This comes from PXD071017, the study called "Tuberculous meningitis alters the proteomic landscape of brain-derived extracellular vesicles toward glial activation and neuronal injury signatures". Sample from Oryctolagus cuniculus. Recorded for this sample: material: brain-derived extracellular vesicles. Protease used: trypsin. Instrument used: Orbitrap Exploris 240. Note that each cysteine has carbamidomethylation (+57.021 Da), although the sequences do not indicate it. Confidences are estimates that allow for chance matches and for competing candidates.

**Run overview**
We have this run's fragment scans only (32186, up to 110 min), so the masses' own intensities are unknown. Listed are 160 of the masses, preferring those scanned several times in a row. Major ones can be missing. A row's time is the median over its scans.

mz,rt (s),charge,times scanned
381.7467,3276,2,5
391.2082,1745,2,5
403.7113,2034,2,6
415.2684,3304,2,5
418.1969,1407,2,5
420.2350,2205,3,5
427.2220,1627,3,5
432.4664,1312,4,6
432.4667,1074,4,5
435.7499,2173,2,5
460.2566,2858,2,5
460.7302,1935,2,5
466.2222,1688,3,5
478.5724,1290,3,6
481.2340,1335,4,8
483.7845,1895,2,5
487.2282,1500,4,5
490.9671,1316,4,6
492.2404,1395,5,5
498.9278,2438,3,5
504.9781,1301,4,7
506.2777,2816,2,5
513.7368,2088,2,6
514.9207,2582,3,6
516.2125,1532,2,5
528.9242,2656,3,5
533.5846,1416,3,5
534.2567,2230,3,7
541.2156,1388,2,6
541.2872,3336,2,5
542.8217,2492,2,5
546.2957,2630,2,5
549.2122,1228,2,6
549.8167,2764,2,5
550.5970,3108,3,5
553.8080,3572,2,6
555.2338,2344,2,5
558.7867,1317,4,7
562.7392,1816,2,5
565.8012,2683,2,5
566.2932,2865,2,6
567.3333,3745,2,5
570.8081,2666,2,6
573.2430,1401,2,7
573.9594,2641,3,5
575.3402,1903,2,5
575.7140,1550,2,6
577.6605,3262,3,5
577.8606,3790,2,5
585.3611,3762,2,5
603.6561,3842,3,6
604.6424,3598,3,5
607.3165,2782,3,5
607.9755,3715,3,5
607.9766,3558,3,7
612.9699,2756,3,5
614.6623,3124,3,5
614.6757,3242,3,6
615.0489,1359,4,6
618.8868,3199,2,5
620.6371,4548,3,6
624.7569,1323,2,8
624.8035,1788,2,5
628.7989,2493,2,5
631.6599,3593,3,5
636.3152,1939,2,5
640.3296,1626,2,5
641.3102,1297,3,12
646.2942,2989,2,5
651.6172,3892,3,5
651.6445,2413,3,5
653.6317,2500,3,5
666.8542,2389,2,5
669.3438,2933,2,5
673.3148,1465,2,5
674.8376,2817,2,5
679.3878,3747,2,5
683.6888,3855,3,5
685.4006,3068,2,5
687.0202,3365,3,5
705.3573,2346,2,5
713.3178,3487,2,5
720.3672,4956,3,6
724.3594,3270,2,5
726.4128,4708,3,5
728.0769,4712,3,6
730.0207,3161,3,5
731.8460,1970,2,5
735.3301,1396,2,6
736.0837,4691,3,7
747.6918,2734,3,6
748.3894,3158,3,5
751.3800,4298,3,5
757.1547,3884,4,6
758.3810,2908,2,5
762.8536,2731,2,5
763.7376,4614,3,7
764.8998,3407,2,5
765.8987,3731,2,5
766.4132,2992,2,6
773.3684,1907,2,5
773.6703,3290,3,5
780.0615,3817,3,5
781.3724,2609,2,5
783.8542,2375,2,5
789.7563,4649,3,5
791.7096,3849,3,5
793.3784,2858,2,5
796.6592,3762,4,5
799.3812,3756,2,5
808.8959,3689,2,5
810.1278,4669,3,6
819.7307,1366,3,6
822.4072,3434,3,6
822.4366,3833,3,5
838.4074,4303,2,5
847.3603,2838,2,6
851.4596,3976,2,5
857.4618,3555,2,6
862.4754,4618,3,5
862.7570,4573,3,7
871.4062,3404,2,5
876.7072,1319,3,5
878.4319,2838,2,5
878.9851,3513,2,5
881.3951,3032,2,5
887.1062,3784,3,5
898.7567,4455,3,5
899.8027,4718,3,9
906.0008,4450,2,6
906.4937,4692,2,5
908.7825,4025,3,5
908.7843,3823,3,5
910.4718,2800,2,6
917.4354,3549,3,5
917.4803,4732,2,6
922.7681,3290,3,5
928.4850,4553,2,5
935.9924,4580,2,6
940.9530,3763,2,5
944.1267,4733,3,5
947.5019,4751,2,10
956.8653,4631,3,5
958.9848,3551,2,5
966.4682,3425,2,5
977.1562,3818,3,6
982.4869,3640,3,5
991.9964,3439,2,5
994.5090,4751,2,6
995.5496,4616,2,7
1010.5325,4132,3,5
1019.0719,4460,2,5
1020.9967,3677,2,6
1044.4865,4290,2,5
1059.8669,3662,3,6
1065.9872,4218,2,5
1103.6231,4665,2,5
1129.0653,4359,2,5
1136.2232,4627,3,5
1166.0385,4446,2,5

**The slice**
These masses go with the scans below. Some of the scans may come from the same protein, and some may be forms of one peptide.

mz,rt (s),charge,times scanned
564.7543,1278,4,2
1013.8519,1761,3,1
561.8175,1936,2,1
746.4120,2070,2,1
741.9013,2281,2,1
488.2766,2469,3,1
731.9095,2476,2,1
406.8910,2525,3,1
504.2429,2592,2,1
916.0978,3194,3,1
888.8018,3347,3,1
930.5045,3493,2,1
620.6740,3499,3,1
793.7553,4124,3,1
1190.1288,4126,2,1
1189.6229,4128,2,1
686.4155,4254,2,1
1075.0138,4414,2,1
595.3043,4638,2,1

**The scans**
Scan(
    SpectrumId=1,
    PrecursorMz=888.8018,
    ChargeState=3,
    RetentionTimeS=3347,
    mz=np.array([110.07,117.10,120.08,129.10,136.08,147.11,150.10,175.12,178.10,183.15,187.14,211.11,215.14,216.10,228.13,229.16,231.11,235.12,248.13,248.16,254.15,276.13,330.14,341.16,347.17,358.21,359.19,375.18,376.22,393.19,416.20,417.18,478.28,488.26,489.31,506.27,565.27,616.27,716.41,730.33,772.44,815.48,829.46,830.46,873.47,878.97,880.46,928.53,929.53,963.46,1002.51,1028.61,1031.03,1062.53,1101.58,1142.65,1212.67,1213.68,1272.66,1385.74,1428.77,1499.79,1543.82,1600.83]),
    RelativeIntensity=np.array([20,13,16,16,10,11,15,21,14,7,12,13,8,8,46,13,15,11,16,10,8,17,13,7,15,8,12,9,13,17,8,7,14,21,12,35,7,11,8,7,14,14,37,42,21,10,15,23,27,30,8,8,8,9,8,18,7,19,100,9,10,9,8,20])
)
Fragment ions: 147.11 is y1 +K; 248.16 is y2 +T; 489.31 is y4 +QI; 873.47 is y8; 1002.51 is y9 +E; 1101.58 is y10 +V; 1031.03 is y19 2+; 228.13 is b2 +VQ; 129.10 is y1-H2O; 211.11 is b2-NH3; 488.26 is b9-NH3 2+; 1543.82 is b14-H2O; 110.07 is H immonium; 120.08 is F immonium
Peptide call: VQVQFPGVHINNEVVEPSAEQITK at M+2 [75%]; else VQVQFPGVHINNEVVEPSAEIQTK at M+2 [10%]
From: Histamine N-methyltransferase (HNMT, G1SWG3), if the peptide is right

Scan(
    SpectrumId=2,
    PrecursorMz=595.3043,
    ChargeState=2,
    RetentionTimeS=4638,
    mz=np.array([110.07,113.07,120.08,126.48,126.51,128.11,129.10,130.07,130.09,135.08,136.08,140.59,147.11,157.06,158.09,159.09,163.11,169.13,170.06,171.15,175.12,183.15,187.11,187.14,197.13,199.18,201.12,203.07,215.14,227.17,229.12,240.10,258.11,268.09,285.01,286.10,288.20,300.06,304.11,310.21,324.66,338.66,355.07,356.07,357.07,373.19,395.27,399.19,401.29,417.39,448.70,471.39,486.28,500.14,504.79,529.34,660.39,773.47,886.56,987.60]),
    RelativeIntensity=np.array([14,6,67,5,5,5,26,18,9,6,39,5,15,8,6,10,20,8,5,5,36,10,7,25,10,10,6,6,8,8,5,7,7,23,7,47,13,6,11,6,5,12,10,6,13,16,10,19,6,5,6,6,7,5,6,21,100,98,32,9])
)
Fragment ions: no ion series assigned
Peptide call: not identified

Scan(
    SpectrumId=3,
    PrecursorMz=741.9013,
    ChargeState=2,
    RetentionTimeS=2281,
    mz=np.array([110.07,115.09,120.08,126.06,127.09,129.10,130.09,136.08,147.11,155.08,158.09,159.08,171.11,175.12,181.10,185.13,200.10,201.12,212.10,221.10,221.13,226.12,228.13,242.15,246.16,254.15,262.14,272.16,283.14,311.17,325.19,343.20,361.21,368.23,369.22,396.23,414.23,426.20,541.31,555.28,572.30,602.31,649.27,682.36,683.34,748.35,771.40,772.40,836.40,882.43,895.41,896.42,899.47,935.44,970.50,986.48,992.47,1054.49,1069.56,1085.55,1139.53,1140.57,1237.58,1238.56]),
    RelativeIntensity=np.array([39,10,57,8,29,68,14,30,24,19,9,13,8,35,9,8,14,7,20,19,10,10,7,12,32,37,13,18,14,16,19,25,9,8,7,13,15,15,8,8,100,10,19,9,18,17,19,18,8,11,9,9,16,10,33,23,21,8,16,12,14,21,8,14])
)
Fragment ions: 147.11 is y1 +K; 262.14 is y2 +D; 361.21 is y3 +V; 572.30 is y5 +PN; 771.40 is y7 +AQ; 899.47 is y8 +Q; 970.50 is y9 +A; 1069.56 is y10 +V; 159.08 is b2 +AS; 272.16 is b3 +L; 343.20 is b4 +A; 414.23 is b5 +A; 129.10 is y1-H2O; 130.09 is y1-NH3; 555.28 is y5-NH3; 682.36 is y6-H2O; 683.34 is y6-NH3; 882.43 is y8-NH3; 254.15 is b3-H2O; 325.19 is b4-H2O; 396.23 is b5-H2O; 242.15 is int(AAV); 311.17 is int(PNV); 426.20 is int(PNVD)
Peptide call: ASLAAVAQAQPNVDK [99%]
From: 2-oxoglutarate dehydrogenase complex component E1 (OGDH, G1SHI9)

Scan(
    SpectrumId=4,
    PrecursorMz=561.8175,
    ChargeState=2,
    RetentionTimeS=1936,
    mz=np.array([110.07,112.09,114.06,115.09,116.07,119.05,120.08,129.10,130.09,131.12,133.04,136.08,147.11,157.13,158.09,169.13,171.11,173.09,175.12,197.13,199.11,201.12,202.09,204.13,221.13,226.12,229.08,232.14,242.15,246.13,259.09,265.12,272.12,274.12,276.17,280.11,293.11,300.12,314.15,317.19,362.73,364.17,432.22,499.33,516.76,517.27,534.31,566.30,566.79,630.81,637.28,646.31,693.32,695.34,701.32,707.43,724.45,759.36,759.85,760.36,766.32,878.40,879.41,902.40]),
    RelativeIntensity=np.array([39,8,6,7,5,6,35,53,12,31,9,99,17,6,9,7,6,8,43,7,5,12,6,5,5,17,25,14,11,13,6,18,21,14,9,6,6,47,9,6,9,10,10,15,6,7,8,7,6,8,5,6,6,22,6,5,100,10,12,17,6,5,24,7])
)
Fragment ions: 175.12 is y1 +R; 499.33 is y4 +PVK; 724.45 is y6 +PQ; 362.73 is y6 2+; 114.06 is b1 +(ac)-A; 229.08 is b2 +D; 300.12 is b3 +A; 158.09 is y1-NH3; 707.43 is y6-NH3; 272.12 is a3; 112.09 is R-NH3 immonium
Peptide call: (ac)-ADAVPQPVKR [99%]
From: m7GpppX diphosphatase (U3KMH8)

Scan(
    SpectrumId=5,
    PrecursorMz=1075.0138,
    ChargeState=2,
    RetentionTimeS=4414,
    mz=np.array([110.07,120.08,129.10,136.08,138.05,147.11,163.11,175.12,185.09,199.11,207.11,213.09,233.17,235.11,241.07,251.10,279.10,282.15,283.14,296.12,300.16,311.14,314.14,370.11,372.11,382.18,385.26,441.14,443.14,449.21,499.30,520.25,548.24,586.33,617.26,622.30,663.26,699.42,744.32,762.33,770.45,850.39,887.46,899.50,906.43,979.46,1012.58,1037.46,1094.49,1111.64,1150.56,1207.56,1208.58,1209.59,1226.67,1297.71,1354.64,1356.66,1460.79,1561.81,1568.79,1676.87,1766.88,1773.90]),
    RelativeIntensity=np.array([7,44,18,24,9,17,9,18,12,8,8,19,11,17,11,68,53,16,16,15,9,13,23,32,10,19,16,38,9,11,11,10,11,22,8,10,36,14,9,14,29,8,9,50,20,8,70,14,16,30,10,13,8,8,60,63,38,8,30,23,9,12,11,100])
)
Fragment ions: 147.11 is y1 +K; 906.43 is y9; 1037.46 is y10 +M; 1150.56 is y11 +L; 235.11 is b2 +AY; 382.18 is b3 +F; 129.10 is y1-H2O; 762.33 is y14-H2O 2+; 207.11 is a2; 120.08 is F immonium; 136.08 is Y immonium
Peptide call: AYFILDEFLMGGDVQDTSK [80%]; else FYAPTTIFIDEIDSICSR at M+1 [10%]
From: AP complex mu/sigma subunit domain-containing protein (A0A5F9DLT8), if the peptide is right

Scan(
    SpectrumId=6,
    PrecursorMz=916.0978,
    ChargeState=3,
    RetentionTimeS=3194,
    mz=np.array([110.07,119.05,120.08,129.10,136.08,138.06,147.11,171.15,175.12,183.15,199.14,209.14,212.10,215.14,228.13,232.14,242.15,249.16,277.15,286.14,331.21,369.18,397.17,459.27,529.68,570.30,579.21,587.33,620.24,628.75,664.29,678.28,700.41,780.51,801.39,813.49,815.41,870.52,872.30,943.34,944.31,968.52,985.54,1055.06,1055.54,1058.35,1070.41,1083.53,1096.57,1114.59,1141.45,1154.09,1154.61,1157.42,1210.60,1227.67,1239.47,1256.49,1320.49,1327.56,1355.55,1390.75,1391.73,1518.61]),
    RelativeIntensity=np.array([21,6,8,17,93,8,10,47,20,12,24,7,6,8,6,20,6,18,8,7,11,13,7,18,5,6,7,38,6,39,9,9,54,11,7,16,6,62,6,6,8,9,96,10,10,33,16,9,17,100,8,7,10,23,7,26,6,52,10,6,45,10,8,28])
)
Fragment ions: no ion series assigned
Peptide call: none found

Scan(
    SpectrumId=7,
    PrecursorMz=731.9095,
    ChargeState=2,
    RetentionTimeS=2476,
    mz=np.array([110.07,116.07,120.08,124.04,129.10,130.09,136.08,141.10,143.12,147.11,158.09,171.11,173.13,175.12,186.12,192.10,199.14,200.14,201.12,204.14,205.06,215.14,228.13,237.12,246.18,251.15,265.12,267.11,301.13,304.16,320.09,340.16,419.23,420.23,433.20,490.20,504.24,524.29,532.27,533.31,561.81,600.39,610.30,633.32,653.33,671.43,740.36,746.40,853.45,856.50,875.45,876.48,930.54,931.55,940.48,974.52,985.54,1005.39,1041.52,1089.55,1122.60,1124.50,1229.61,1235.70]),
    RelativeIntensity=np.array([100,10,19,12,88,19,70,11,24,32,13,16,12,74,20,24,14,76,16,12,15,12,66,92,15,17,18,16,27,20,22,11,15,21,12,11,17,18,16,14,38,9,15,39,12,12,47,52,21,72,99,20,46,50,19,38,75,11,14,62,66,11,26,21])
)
Fragment ions: 175.12 is y1 +R; 600.39 is y5; 671.43 is y6 +A; 856.50 is y8 +GQ; 985.54 is y9 +E; 1122.60 is y10 +H; 561.81 is y10 2+; 1235.70 is y11 +L; 228.13 is b2 +NI; 524.29 is b10 2+; 158.09 is y1-NH3; 200.14 is a2; 110.07 is H immonium
Peptide call: NILHEGQAAILQR [99%]
From: m7GpppX diphosphatase (U3KMH8)
Likely co-fragmented peptide: VAGM(ox)DVELTVEER (2+, m/z 732.36): 171.11 is b2; 304.16 is y2; 433.20 is y3; 490.20 is b5; 532.27 is y4; 633.32 is y5; 746.40 is y6; 875.45 is y7; 974.52 is y8; 1089.55 is y9

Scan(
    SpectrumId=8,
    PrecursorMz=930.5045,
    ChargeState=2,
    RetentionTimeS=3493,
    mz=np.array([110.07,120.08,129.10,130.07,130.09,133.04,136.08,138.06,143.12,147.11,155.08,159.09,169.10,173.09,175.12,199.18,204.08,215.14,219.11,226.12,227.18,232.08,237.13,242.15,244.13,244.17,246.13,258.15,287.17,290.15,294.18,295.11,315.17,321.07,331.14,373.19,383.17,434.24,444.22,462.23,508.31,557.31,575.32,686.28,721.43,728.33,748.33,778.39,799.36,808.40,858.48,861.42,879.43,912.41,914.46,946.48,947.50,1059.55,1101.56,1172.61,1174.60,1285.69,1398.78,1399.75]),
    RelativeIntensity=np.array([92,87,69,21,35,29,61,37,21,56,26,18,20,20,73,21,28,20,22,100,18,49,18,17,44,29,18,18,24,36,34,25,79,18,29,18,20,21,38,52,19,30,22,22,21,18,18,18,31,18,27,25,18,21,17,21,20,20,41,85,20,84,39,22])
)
Fragment ions: 147.11 is y1 +K; 294.18 is y2 +F; 508.31 is y4 +TL; 721.43 is y6 +NV; 858.48 is y7 +H; 1101.56 is y9 +NE; 1172.61 is y10 +A; 1285.69 is y11 +L; 1398.78 is y12 +I; 173.09 is b2 +AT; 244.13 is b3 +A; 315.17 is b4 +A; 462.23 is b5 +F; 575.32 is b6 +I; 129.10 is y1-H2O; 130.09 is y1-NH3; 155.08 is b2-H2O; 226.12 is b3-H2O; 444.22 is b5-H2O; 557.31 is b6-H2O; 287.17 is a4; 434.24 is a5; 199.18 is int(IL-CO); 215.14 is int(TL); 219.11 is int(AF); 227.18 is int(IL); 290.15 is int(AAF); 110.07 is H immonium; 120.08 is F immonium
Peptide call: ATAAFILANEHNVTLFK [99%]
From: Importin-5 (IPO5, G1SKP2)

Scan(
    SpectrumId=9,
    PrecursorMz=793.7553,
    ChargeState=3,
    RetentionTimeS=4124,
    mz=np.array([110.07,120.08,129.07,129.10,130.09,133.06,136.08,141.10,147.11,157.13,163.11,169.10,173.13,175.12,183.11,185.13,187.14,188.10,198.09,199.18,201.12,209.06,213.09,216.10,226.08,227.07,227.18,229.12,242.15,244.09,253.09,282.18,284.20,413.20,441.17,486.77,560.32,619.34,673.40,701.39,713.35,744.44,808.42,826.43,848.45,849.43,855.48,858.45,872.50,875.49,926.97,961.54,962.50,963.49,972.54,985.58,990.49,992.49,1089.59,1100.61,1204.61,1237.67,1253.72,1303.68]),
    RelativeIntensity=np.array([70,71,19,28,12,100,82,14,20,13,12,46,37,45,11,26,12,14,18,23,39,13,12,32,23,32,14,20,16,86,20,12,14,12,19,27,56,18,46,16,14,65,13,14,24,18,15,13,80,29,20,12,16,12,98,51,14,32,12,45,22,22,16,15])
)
Fragment ions: 147.11 is y1 +K; 875.49 is y8; 972.54 is y9 +P; 486.77 is y9 2+; 1253.72 is y12 +PAL; 227.18 is b2 +LL; 619.34 is b6; 962.50 is b9 +DEV; 129.10 is y1-H2O; 130.09 is y1-NH3; 858.45 is y8-NH3; 1204.61 is b11-H2O; 199.18 is a2; 282.18 is int(PAL); 413.20 is int(PSEV); 120.08 is F immonium; 136.08 is Y immonium
Peptide call: LLSSAFDEVYPALPSEVQTAIK at M+1 [90%]
From: Importin-5 (IPO5, G1SKP2)

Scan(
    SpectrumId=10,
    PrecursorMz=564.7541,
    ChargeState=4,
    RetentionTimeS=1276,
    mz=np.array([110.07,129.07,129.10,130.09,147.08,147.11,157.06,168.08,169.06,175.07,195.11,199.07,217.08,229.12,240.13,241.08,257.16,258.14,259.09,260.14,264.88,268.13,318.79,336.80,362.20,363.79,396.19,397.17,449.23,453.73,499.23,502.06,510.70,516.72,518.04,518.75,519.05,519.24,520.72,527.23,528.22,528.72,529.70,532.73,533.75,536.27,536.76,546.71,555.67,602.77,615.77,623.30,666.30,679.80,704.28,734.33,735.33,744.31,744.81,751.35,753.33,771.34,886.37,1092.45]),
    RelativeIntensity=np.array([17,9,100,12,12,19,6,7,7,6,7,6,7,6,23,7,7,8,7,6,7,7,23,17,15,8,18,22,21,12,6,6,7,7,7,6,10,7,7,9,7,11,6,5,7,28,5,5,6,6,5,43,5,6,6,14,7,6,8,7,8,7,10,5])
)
Fragment ions: 147.11 is y1 +K; 362.20 is y3 +SQ; 449.23 is y4 +S; 536.27 is y5 +S; 623.30 is y6 +S; 751.35 is y7 +Q; 753.33 is b13 2+; 129.10 is y1-H2O; 130.09 is y1-NH3; 258.14 is y2-NH3; 519.24 is y5-NH3; 734.33 is y7-NH3; 168.08 is b2-H2O; 169.06 is b2-NH3; 268.13 is b3-NH3; 396.19 is b4-H2O; 397.17 is b4-NH3; 527.23 is b5-H2O; 528.22 is b5-NH3; 771.34 is b7-NH3; 886.37 is b8-NH3; 615.77 is b11-NH3 2+; 679.80 is b12-H2O 2+; 744.31 is b13-H2O 2+; 744.81 is b13-NH3 2+; 257.16 is a3; 147.08 is int(SS-CO); 157.06 is int(SS-H2O); 175.07 is int(SS); 199.07 is int(SE-H2O); 217.08 is int(SE); 229.12 is int(VE); 241.08 is int(EE-H2O); 259.09 is int(EE); 260.14 is int(MK)
Peptide call: QGVEMKN(deam)DKSEEEQSSSSQK [85%]; else another sequence or form [15%]
From: Heterogeneous nuclear ribonucleoprotein C (HNRNPC, O77768)

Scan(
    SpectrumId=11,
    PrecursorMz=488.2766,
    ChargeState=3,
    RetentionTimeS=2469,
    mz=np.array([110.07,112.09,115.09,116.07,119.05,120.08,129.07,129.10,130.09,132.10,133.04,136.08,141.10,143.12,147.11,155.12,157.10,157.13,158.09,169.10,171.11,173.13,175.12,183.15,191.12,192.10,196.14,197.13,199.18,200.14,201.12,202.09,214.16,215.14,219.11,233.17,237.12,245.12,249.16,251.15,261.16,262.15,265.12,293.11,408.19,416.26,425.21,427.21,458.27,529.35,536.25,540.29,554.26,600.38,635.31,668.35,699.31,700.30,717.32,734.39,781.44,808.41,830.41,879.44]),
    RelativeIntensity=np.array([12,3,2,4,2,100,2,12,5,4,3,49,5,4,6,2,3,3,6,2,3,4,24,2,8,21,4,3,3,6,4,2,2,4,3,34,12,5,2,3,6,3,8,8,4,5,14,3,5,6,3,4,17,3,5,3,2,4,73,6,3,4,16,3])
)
Fragment ions: 175.12 is y1 +R; 416.26 is y3 +LQ; 529.35 is y4 +I; 600.38 is y5 +A; 158.09 is y1-NH3; 200.14 is a2; 110.07 is H immonium; 112.09 is R-NH3 immonium
Peptide call: NILHEGQAAILQR [90%]
From: m7GpppX diphosphatase (U3KMH8)
Likely co-fragmented peptide: FLYEYSR (2+, m/z 489.24): 261.16 is b2; 262.15 is y2; 425.21 is y3; 554.26 is y4; 717.32 is y5; 830.41 is y6

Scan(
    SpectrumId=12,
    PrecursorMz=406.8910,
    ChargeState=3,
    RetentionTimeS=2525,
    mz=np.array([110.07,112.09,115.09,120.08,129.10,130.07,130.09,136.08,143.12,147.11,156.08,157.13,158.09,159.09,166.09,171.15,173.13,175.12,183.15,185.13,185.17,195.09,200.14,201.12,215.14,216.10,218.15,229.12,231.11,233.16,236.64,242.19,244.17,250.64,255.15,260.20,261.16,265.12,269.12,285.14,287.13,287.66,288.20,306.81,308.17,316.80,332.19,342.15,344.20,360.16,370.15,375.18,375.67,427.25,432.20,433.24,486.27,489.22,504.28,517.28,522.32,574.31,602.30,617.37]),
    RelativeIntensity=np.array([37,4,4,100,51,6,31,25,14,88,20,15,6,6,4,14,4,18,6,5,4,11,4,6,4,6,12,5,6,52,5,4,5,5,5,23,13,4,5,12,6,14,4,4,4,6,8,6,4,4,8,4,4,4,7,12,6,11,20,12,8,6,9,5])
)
Fragment ions: 147.11 is y1 +K; 218.15 is y2 +A; 332.19 is y3 +N; 433.24 is y4 +T; 504.28 is y5 +A; 617.37 is y6 +L; 432.20 is b3 +FFH; 489.22 is b4 +G; 129.10 is y1-H2O; 130.09 is y1-NH3; 200.14 is y2-H2O; 201.12 is y2-NH3; 486.27 is y5-H2O; 157.13 is int(LA-CO); 185.13 is int(LA); 195.09 is int(HG); 216.10 is int(TN); 269.12 is int(ATN-H2O); 285.14 is int(FH); 287.13 is int(ATN); 308.17 is int(HGL); 342.15 is int(FHG); 110.07 is H immonium; 120.08 is F immonium
Peptide call: FFHGLLATNAK [99%]
From: Histamine N-methyltransferase (HNMT, G1SWG3)

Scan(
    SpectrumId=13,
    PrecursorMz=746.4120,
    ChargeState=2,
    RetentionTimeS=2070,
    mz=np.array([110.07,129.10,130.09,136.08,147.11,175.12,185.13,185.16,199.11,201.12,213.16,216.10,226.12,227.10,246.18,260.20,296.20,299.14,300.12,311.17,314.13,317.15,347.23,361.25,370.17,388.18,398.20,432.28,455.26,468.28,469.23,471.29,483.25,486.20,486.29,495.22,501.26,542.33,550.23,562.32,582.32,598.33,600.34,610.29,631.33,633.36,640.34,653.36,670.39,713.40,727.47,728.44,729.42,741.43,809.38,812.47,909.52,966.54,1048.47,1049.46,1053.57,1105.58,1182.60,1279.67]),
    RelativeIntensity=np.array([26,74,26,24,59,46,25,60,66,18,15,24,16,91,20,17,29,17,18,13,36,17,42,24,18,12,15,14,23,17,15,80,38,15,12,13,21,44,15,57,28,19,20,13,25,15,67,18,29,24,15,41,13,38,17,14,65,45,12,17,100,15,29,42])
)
Fragment ions: 147.11 is y1 +K; 246.18 is y2 +V; 471.29 is y5 +PAG; 542.33 is y6 +A; 670.39 is y7 +Q; 741.43 is y8 +A; 812.47 is y9 +A; 909.52 is y10 +P; 455.26 is y10 2+; 966.54 is y11 +G; 1053.57 is y12 +S; 1182.60 is y13 +E; 1279.67 is y14 +P; 640.34 is y14 2+; 213.16 is b2 +VI; 129.10 is y1-H2O; 130.09 is y1-NH3; 653.36 is y7-NH3; 631.33 is y14-H2O 2+; 185.16 is a2; 199.11 is int(PE-CO); 226.12 is int(GPA); 227.10 is int(PE); 314.13 is int(PES)
Peptide call: VIPESGPAAQAPAGVK [99%]
From: 2-oxoglutarate dehydrogenase complex component E1 (OGDH, G1SHI9)

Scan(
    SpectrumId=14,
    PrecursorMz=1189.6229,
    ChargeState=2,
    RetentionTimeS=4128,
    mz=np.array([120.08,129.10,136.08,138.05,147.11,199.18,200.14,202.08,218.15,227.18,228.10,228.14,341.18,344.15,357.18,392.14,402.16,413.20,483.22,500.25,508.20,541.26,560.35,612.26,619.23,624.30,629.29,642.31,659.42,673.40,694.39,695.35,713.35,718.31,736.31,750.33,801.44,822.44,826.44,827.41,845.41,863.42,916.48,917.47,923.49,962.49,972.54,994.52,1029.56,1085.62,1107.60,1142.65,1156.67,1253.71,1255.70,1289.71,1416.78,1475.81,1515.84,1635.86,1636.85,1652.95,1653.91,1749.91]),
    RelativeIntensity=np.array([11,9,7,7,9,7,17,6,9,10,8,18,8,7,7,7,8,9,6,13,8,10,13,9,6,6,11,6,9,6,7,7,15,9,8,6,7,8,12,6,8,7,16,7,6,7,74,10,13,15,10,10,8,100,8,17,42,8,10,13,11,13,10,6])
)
Fragment ions: 147.11 is y1 +K; 560.35 is y5; 659.42 is y6 +V; 972.54 is y9 +PSE; 1085.62 is y10 +L; 1156.67 is y11 +A; 1253.71 is y12 +P; 1416.78 is y13 +Y; 1515.84 is y14 +V; 227.18 is b2 +LL; 863.42 is b8; 962.49 is b9 +V; 129.10 is y1-H2O; 845.41 is b8-H2O; 199.18 is a2; 200.14 is int(VQ-CO); 228.14 is int(VQ); 344.15 is int(DEV); 357.18 is int(EVQ); 541.26 is int(PSEVQ); 642.31 is int(PSEVQT); 120.08 is F immonium; 136.08 is Y immonium
Peptide call: LLSSAFDEVYPALPSEVQTAIK [90%]
From: Importin-5 (IPO5, G1SKP2)

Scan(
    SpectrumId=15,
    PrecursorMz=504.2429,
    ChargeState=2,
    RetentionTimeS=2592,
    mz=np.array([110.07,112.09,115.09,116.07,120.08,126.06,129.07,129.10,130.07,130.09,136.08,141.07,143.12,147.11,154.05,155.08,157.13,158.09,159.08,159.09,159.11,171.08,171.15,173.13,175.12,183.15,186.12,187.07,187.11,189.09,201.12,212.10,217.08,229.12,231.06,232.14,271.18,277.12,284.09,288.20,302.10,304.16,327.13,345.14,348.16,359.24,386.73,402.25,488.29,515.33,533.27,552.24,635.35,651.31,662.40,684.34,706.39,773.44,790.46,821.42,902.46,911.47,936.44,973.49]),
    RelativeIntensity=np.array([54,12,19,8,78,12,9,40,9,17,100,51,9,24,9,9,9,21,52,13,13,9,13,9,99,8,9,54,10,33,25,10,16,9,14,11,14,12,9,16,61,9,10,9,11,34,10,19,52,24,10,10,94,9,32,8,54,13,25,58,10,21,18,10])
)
Fragment ions: 175.12 is y1 +R; 288.20 is y2 +L; 359.24 is y3 +A; 488.29 is y4 +E; 635.35 is y5 +F; 706.39 is y6 +A; 821.42 is y7 +D; 936.44 is y8 +D; 187.07 is b2 +AD; 302.10 is b3 +D; 158.09 is y1-NH3; 271.18 is y2-NH3; 284.09 is b3-H2O; 159.08 is a2; 231.06 is int(DD); 277.12 is int(FE); 348.16 is int(AFE); 112.09 is R-NH3 immonium; 120.08 is F immonium
Peptide call: ADDAFEALR [99%]
From: Elongin-B (ELOB, G1SYL8)

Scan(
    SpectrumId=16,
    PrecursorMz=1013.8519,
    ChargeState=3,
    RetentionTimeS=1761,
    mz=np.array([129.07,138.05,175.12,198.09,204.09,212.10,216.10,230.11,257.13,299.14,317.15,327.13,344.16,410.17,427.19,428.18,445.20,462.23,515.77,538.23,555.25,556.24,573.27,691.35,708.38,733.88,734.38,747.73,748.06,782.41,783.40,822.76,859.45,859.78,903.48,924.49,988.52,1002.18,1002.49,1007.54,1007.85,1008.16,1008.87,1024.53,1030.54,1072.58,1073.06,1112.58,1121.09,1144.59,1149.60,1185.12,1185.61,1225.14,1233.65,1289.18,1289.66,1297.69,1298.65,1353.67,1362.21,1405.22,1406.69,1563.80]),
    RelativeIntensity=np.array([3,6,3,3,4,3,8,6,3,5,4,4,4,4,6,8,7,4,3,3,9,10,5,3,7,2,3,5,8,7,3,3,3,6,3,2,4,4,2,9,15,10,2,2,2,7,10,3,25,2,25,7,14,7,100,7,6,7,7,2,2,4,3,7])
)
Fragment ions: no ion series assigned
Peptide call: no confident match

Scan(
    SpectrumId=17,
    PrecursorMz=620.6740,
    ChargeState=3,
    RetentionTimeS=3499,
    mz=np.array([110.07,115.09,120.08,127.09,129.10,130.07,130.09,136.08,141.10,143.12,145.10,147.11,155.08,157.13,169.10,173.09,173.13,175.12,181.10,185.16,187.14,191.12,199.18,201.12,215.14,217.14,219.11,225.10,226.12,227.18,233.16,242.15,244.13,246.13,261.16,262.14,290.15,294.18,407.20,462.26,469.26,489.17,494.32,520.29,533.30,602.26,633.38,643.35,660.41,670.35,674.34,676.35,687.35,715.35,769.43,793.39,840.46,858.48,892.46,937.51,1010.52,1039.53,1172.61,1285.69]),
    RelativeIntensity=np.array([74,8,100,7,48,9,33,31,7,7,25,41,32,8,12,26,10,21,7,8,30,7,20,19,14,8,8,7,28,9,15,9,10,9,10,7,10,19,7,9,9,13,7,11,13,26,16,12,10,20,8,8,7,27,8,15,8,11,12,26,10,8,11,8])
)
The same neutral mass as scan 8, in a different charge state and at about the same time. The peaks in common include scan 8's b2, b3, y1, y2, y7, y10 and y11.
Fragment ions: 147.11 is y1 +K; 294.18 is y2 +F; 858.48 is y7; 1172.61 is y10 +ANE; 1285.69 is y11 +L; 643.35 is y11 2+; 173.09 is b2 +AT; 244.13 is b3 +A; 129.10 is y1-H2O; 130.09 is y1-NH3; 155.08 is b2-H2O; 226.12 is b3-H2O; 145.10 is a2; 173.13 is int(VT-CO); 187.14 is int(TL-CO); 191.12 is int(AF-CO); 199.18 is int(IL-CO); 201.12 is int(VT); 215.14 is int(TL); 219.11 is int(AF); 227.18 is int(IL); 233.16 is int(FI-CO); 261.16 is int(FI); 290.15 is int(AAF); 110.07 is H immonium; 120.08 is F immonium
Peptide call: ATAAFILANEHNVTLFK [90%]
From: Importin-5 (IPO5, G1SKP2)

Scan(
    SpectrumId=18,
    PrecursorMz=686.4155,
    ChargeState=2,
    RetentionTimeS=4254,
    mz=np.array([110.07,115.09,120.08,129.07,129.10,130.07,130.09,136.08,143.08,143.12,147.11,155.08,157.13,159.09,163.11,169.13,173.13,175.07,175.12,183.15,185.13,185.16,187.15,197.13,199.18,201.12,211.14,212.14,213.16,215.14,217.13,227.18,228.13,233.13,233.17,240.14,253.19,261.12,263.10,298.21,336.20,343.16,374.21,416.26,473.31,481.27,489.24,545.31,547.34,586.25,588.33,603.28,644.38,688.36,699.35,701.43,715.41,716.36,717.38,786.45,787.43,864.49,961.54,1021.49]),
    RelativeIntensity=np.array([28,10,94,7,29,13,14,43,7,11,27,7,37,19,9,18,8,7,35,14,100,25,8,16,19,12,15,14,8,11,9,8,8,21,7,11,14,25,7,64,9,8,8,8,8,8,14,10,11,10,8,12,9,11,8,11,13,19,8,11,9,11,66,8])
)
Fragment ions: 147.11 is y1 +K; 473.31 is y4 +NLV; 588.33 is y5 +D; 701.43 is y6 +L; 864.49 is y7 +Y; 961.54 is y8 +P; 481.27 is y8 2+; 185.13 is b2 +AL; 298.21 is b3 +L; 129.10 is y1-H2O; 130.09 is y1-NH3; 157.13 is a2; 343.16 is int(LDN); 374.21 is int(IPY); 489.24 is int(PYLD); 603.28 is int(PYLDN); 716.36 is int(PYLDNL); 136.08 is Y immonium
Peptide call: ALLIPYLDNLVK [99%]
From: Importin-5 (IPO5, G1SKP2)

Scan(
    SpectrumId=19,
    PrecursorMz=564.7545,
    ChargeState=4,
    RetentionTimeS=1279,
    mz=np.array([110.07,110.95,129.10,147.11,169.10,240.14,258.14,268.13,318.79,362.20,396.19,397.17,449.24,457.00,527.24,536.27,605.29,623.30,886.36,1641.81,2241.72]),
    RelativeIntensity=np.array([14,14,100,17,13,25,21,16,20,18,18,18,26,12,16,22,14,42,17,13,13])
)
The same precursor as scan 10 and at about the same time. The peaks in common include that scan's y1, y3, y4, y5 and y6.
Fragment ions: 147.11 is y1 +K; 362.20 is y3 +SQ; 449.24 is y4 +S; 536.27 is y5 +S; 623.30 is y6 +S; 129.10 is y1-H2O; 258.14 is y2-NH3; 605.29 is y6-H2O; 268.13 is b3-NH3; 396.19 is b4-H2O; 397.17 is b4-NH3; 527.24 is b5-H2O; 886.36 is b8-NH3
Peptide call: QGVEMKN(deam)DKSEEEQSSSSQK [70%]; else QGVEMKNDKSEEEQSSSSQK at M+1 [10%]; else Q(deam)GVEMKNDKSEEEQSSSSQK [5%]; else another sequence or form [15%]
From: Heterogeneous nuclear ribonucleoprotein C (HNRNPC, O77768)

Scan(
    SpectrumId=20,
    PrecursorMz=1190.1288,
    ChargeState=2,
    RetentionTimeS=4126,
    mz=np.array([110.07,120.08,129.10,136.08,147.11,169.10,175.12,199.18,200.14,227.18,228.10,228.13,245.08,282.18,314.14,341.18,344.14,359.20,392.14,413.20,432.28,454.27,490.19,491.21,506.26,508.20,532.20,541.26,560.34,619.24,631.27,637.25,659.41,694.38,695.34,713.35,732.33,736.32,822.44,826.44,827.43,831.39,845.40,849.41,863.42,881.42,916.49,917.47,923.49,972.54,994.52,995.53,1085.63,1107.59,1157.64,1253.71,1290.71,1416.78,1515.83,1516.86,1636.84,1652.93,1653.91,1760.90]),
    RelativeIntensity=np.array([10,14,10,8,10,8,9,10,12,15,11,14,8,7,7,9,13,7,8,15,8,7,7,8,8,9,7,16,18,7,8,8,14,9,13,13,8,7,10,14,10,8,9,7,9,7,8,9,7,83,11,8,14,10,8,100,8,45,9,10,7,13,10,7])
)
Fragment ions: 147.11 is y1 +K; 432.28 is y4 +TAI; 560.34 is y5 +Q; 659.41 is y6 +V; 972.54 is y9 +PSE; 1085.63 is y10 +L; 1253.71 is y12 +PA; 1416.78 is y13 +Y; 1515.83 is y14 +V; 227.18 is b2 +LL; 863.42 is b8; 129.10 is y1-H2O; 454.27 is b5-H2O; 845.40 is b8-H2O; 199.18 is a2; 169.10 is int(PA); 200.14 is int(VQ-CO); 228.13 is int(VQ); 245.08 is int(DE); 282.18 is int(PAL); 314.14 is int(PSE); 344.14 is int(DEV); 359.20 is int(LSSA); 413.20 is int(PSEV); 491.21 is int(FDEV); 120.08 is F immonium; 136.08 is Y immonium
Peptide call: LLSSAFDEVYPALPSEVQTAIK at M+1 [90%]
From: Importin-5 (IPO5, G1SKP2)

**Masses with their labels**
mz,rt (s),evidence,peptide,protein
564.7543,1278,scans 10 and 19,QGVEMKN(deam)DKSEEEQSSSSQK,HNRNPC
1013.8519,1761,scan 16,unknown,-
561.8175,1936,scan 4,(ac)-ADAVPQPVKR,m7GpppX diphosphatase (U3KMH8)
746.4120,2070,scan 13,VIPESGPAAQAPAGVK,OGDH
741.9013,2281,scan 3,ASLAAVAQAQPNVDK,OGDH
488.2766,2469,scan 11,NILHEGQAAILQR,m7GpppX diphosphatase (U3KMH8)
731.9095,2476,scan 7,NILHEGQAAILQR,m7GpppX diphosphatase (U3KMH8)
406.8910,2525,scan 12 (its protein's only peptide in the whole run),FFHGLLATNAK,HNMT (rests on one peptide)
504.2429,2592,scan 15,ADDAFEALR,ELOB
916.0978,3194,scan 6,unknown,-
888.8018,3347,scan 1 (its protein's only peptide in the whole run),VQVQFPGVHINNEVVEPSAEQITK at M+2 (uncertain),"HNMT, if the peptide is right (rests on one peptide)"
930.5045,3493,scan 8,ATAAFILANEHNVTLFK,IPO5
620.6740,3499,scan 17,ATAAFILANEHNVTLFK,IPO5
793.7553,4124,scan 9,LLSSAFDEVYPALPSEVQTAIK at M+1,IPO5
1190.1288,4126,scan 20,LLSSAFDEVYPALPSEVQTAIK at M+1,IPO5
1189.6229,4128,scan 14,LLSSAFDEVYPALPSEVQTAIK,IPO5
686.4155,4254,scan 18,ALLIPYLDNLVK,IPO5
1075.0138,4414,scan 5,AYFILDEFLMGGDVQDTSK (uncertain),"AP complex mu/sigma subunit domain-containing protein (A0A5F9DLT8), if the peptide is right"
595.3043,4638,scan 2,unknown,-

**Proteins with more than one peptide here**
- Scans 3 and 13: 2 peptides of 2-oxoglutarate dehydrogenase complex component E1 (OGDH, G1SHI9). These scans cover residues 102-116 and 878-893 of its 1050 residues.
- Scans 4, 7 and 11: 2 peptides of m7GpppX diphosphatase (U3KMH8). These scans cover residues 21-30 and 262-274 of its 356 residues.
- Scans 8, 9, 14, 17, 18 and 20: 3 peptides of Importin-5 (IPO5, G1SKP2). These scans cover residues 54-75, 181-197 and 461-472 of its 1082 residues.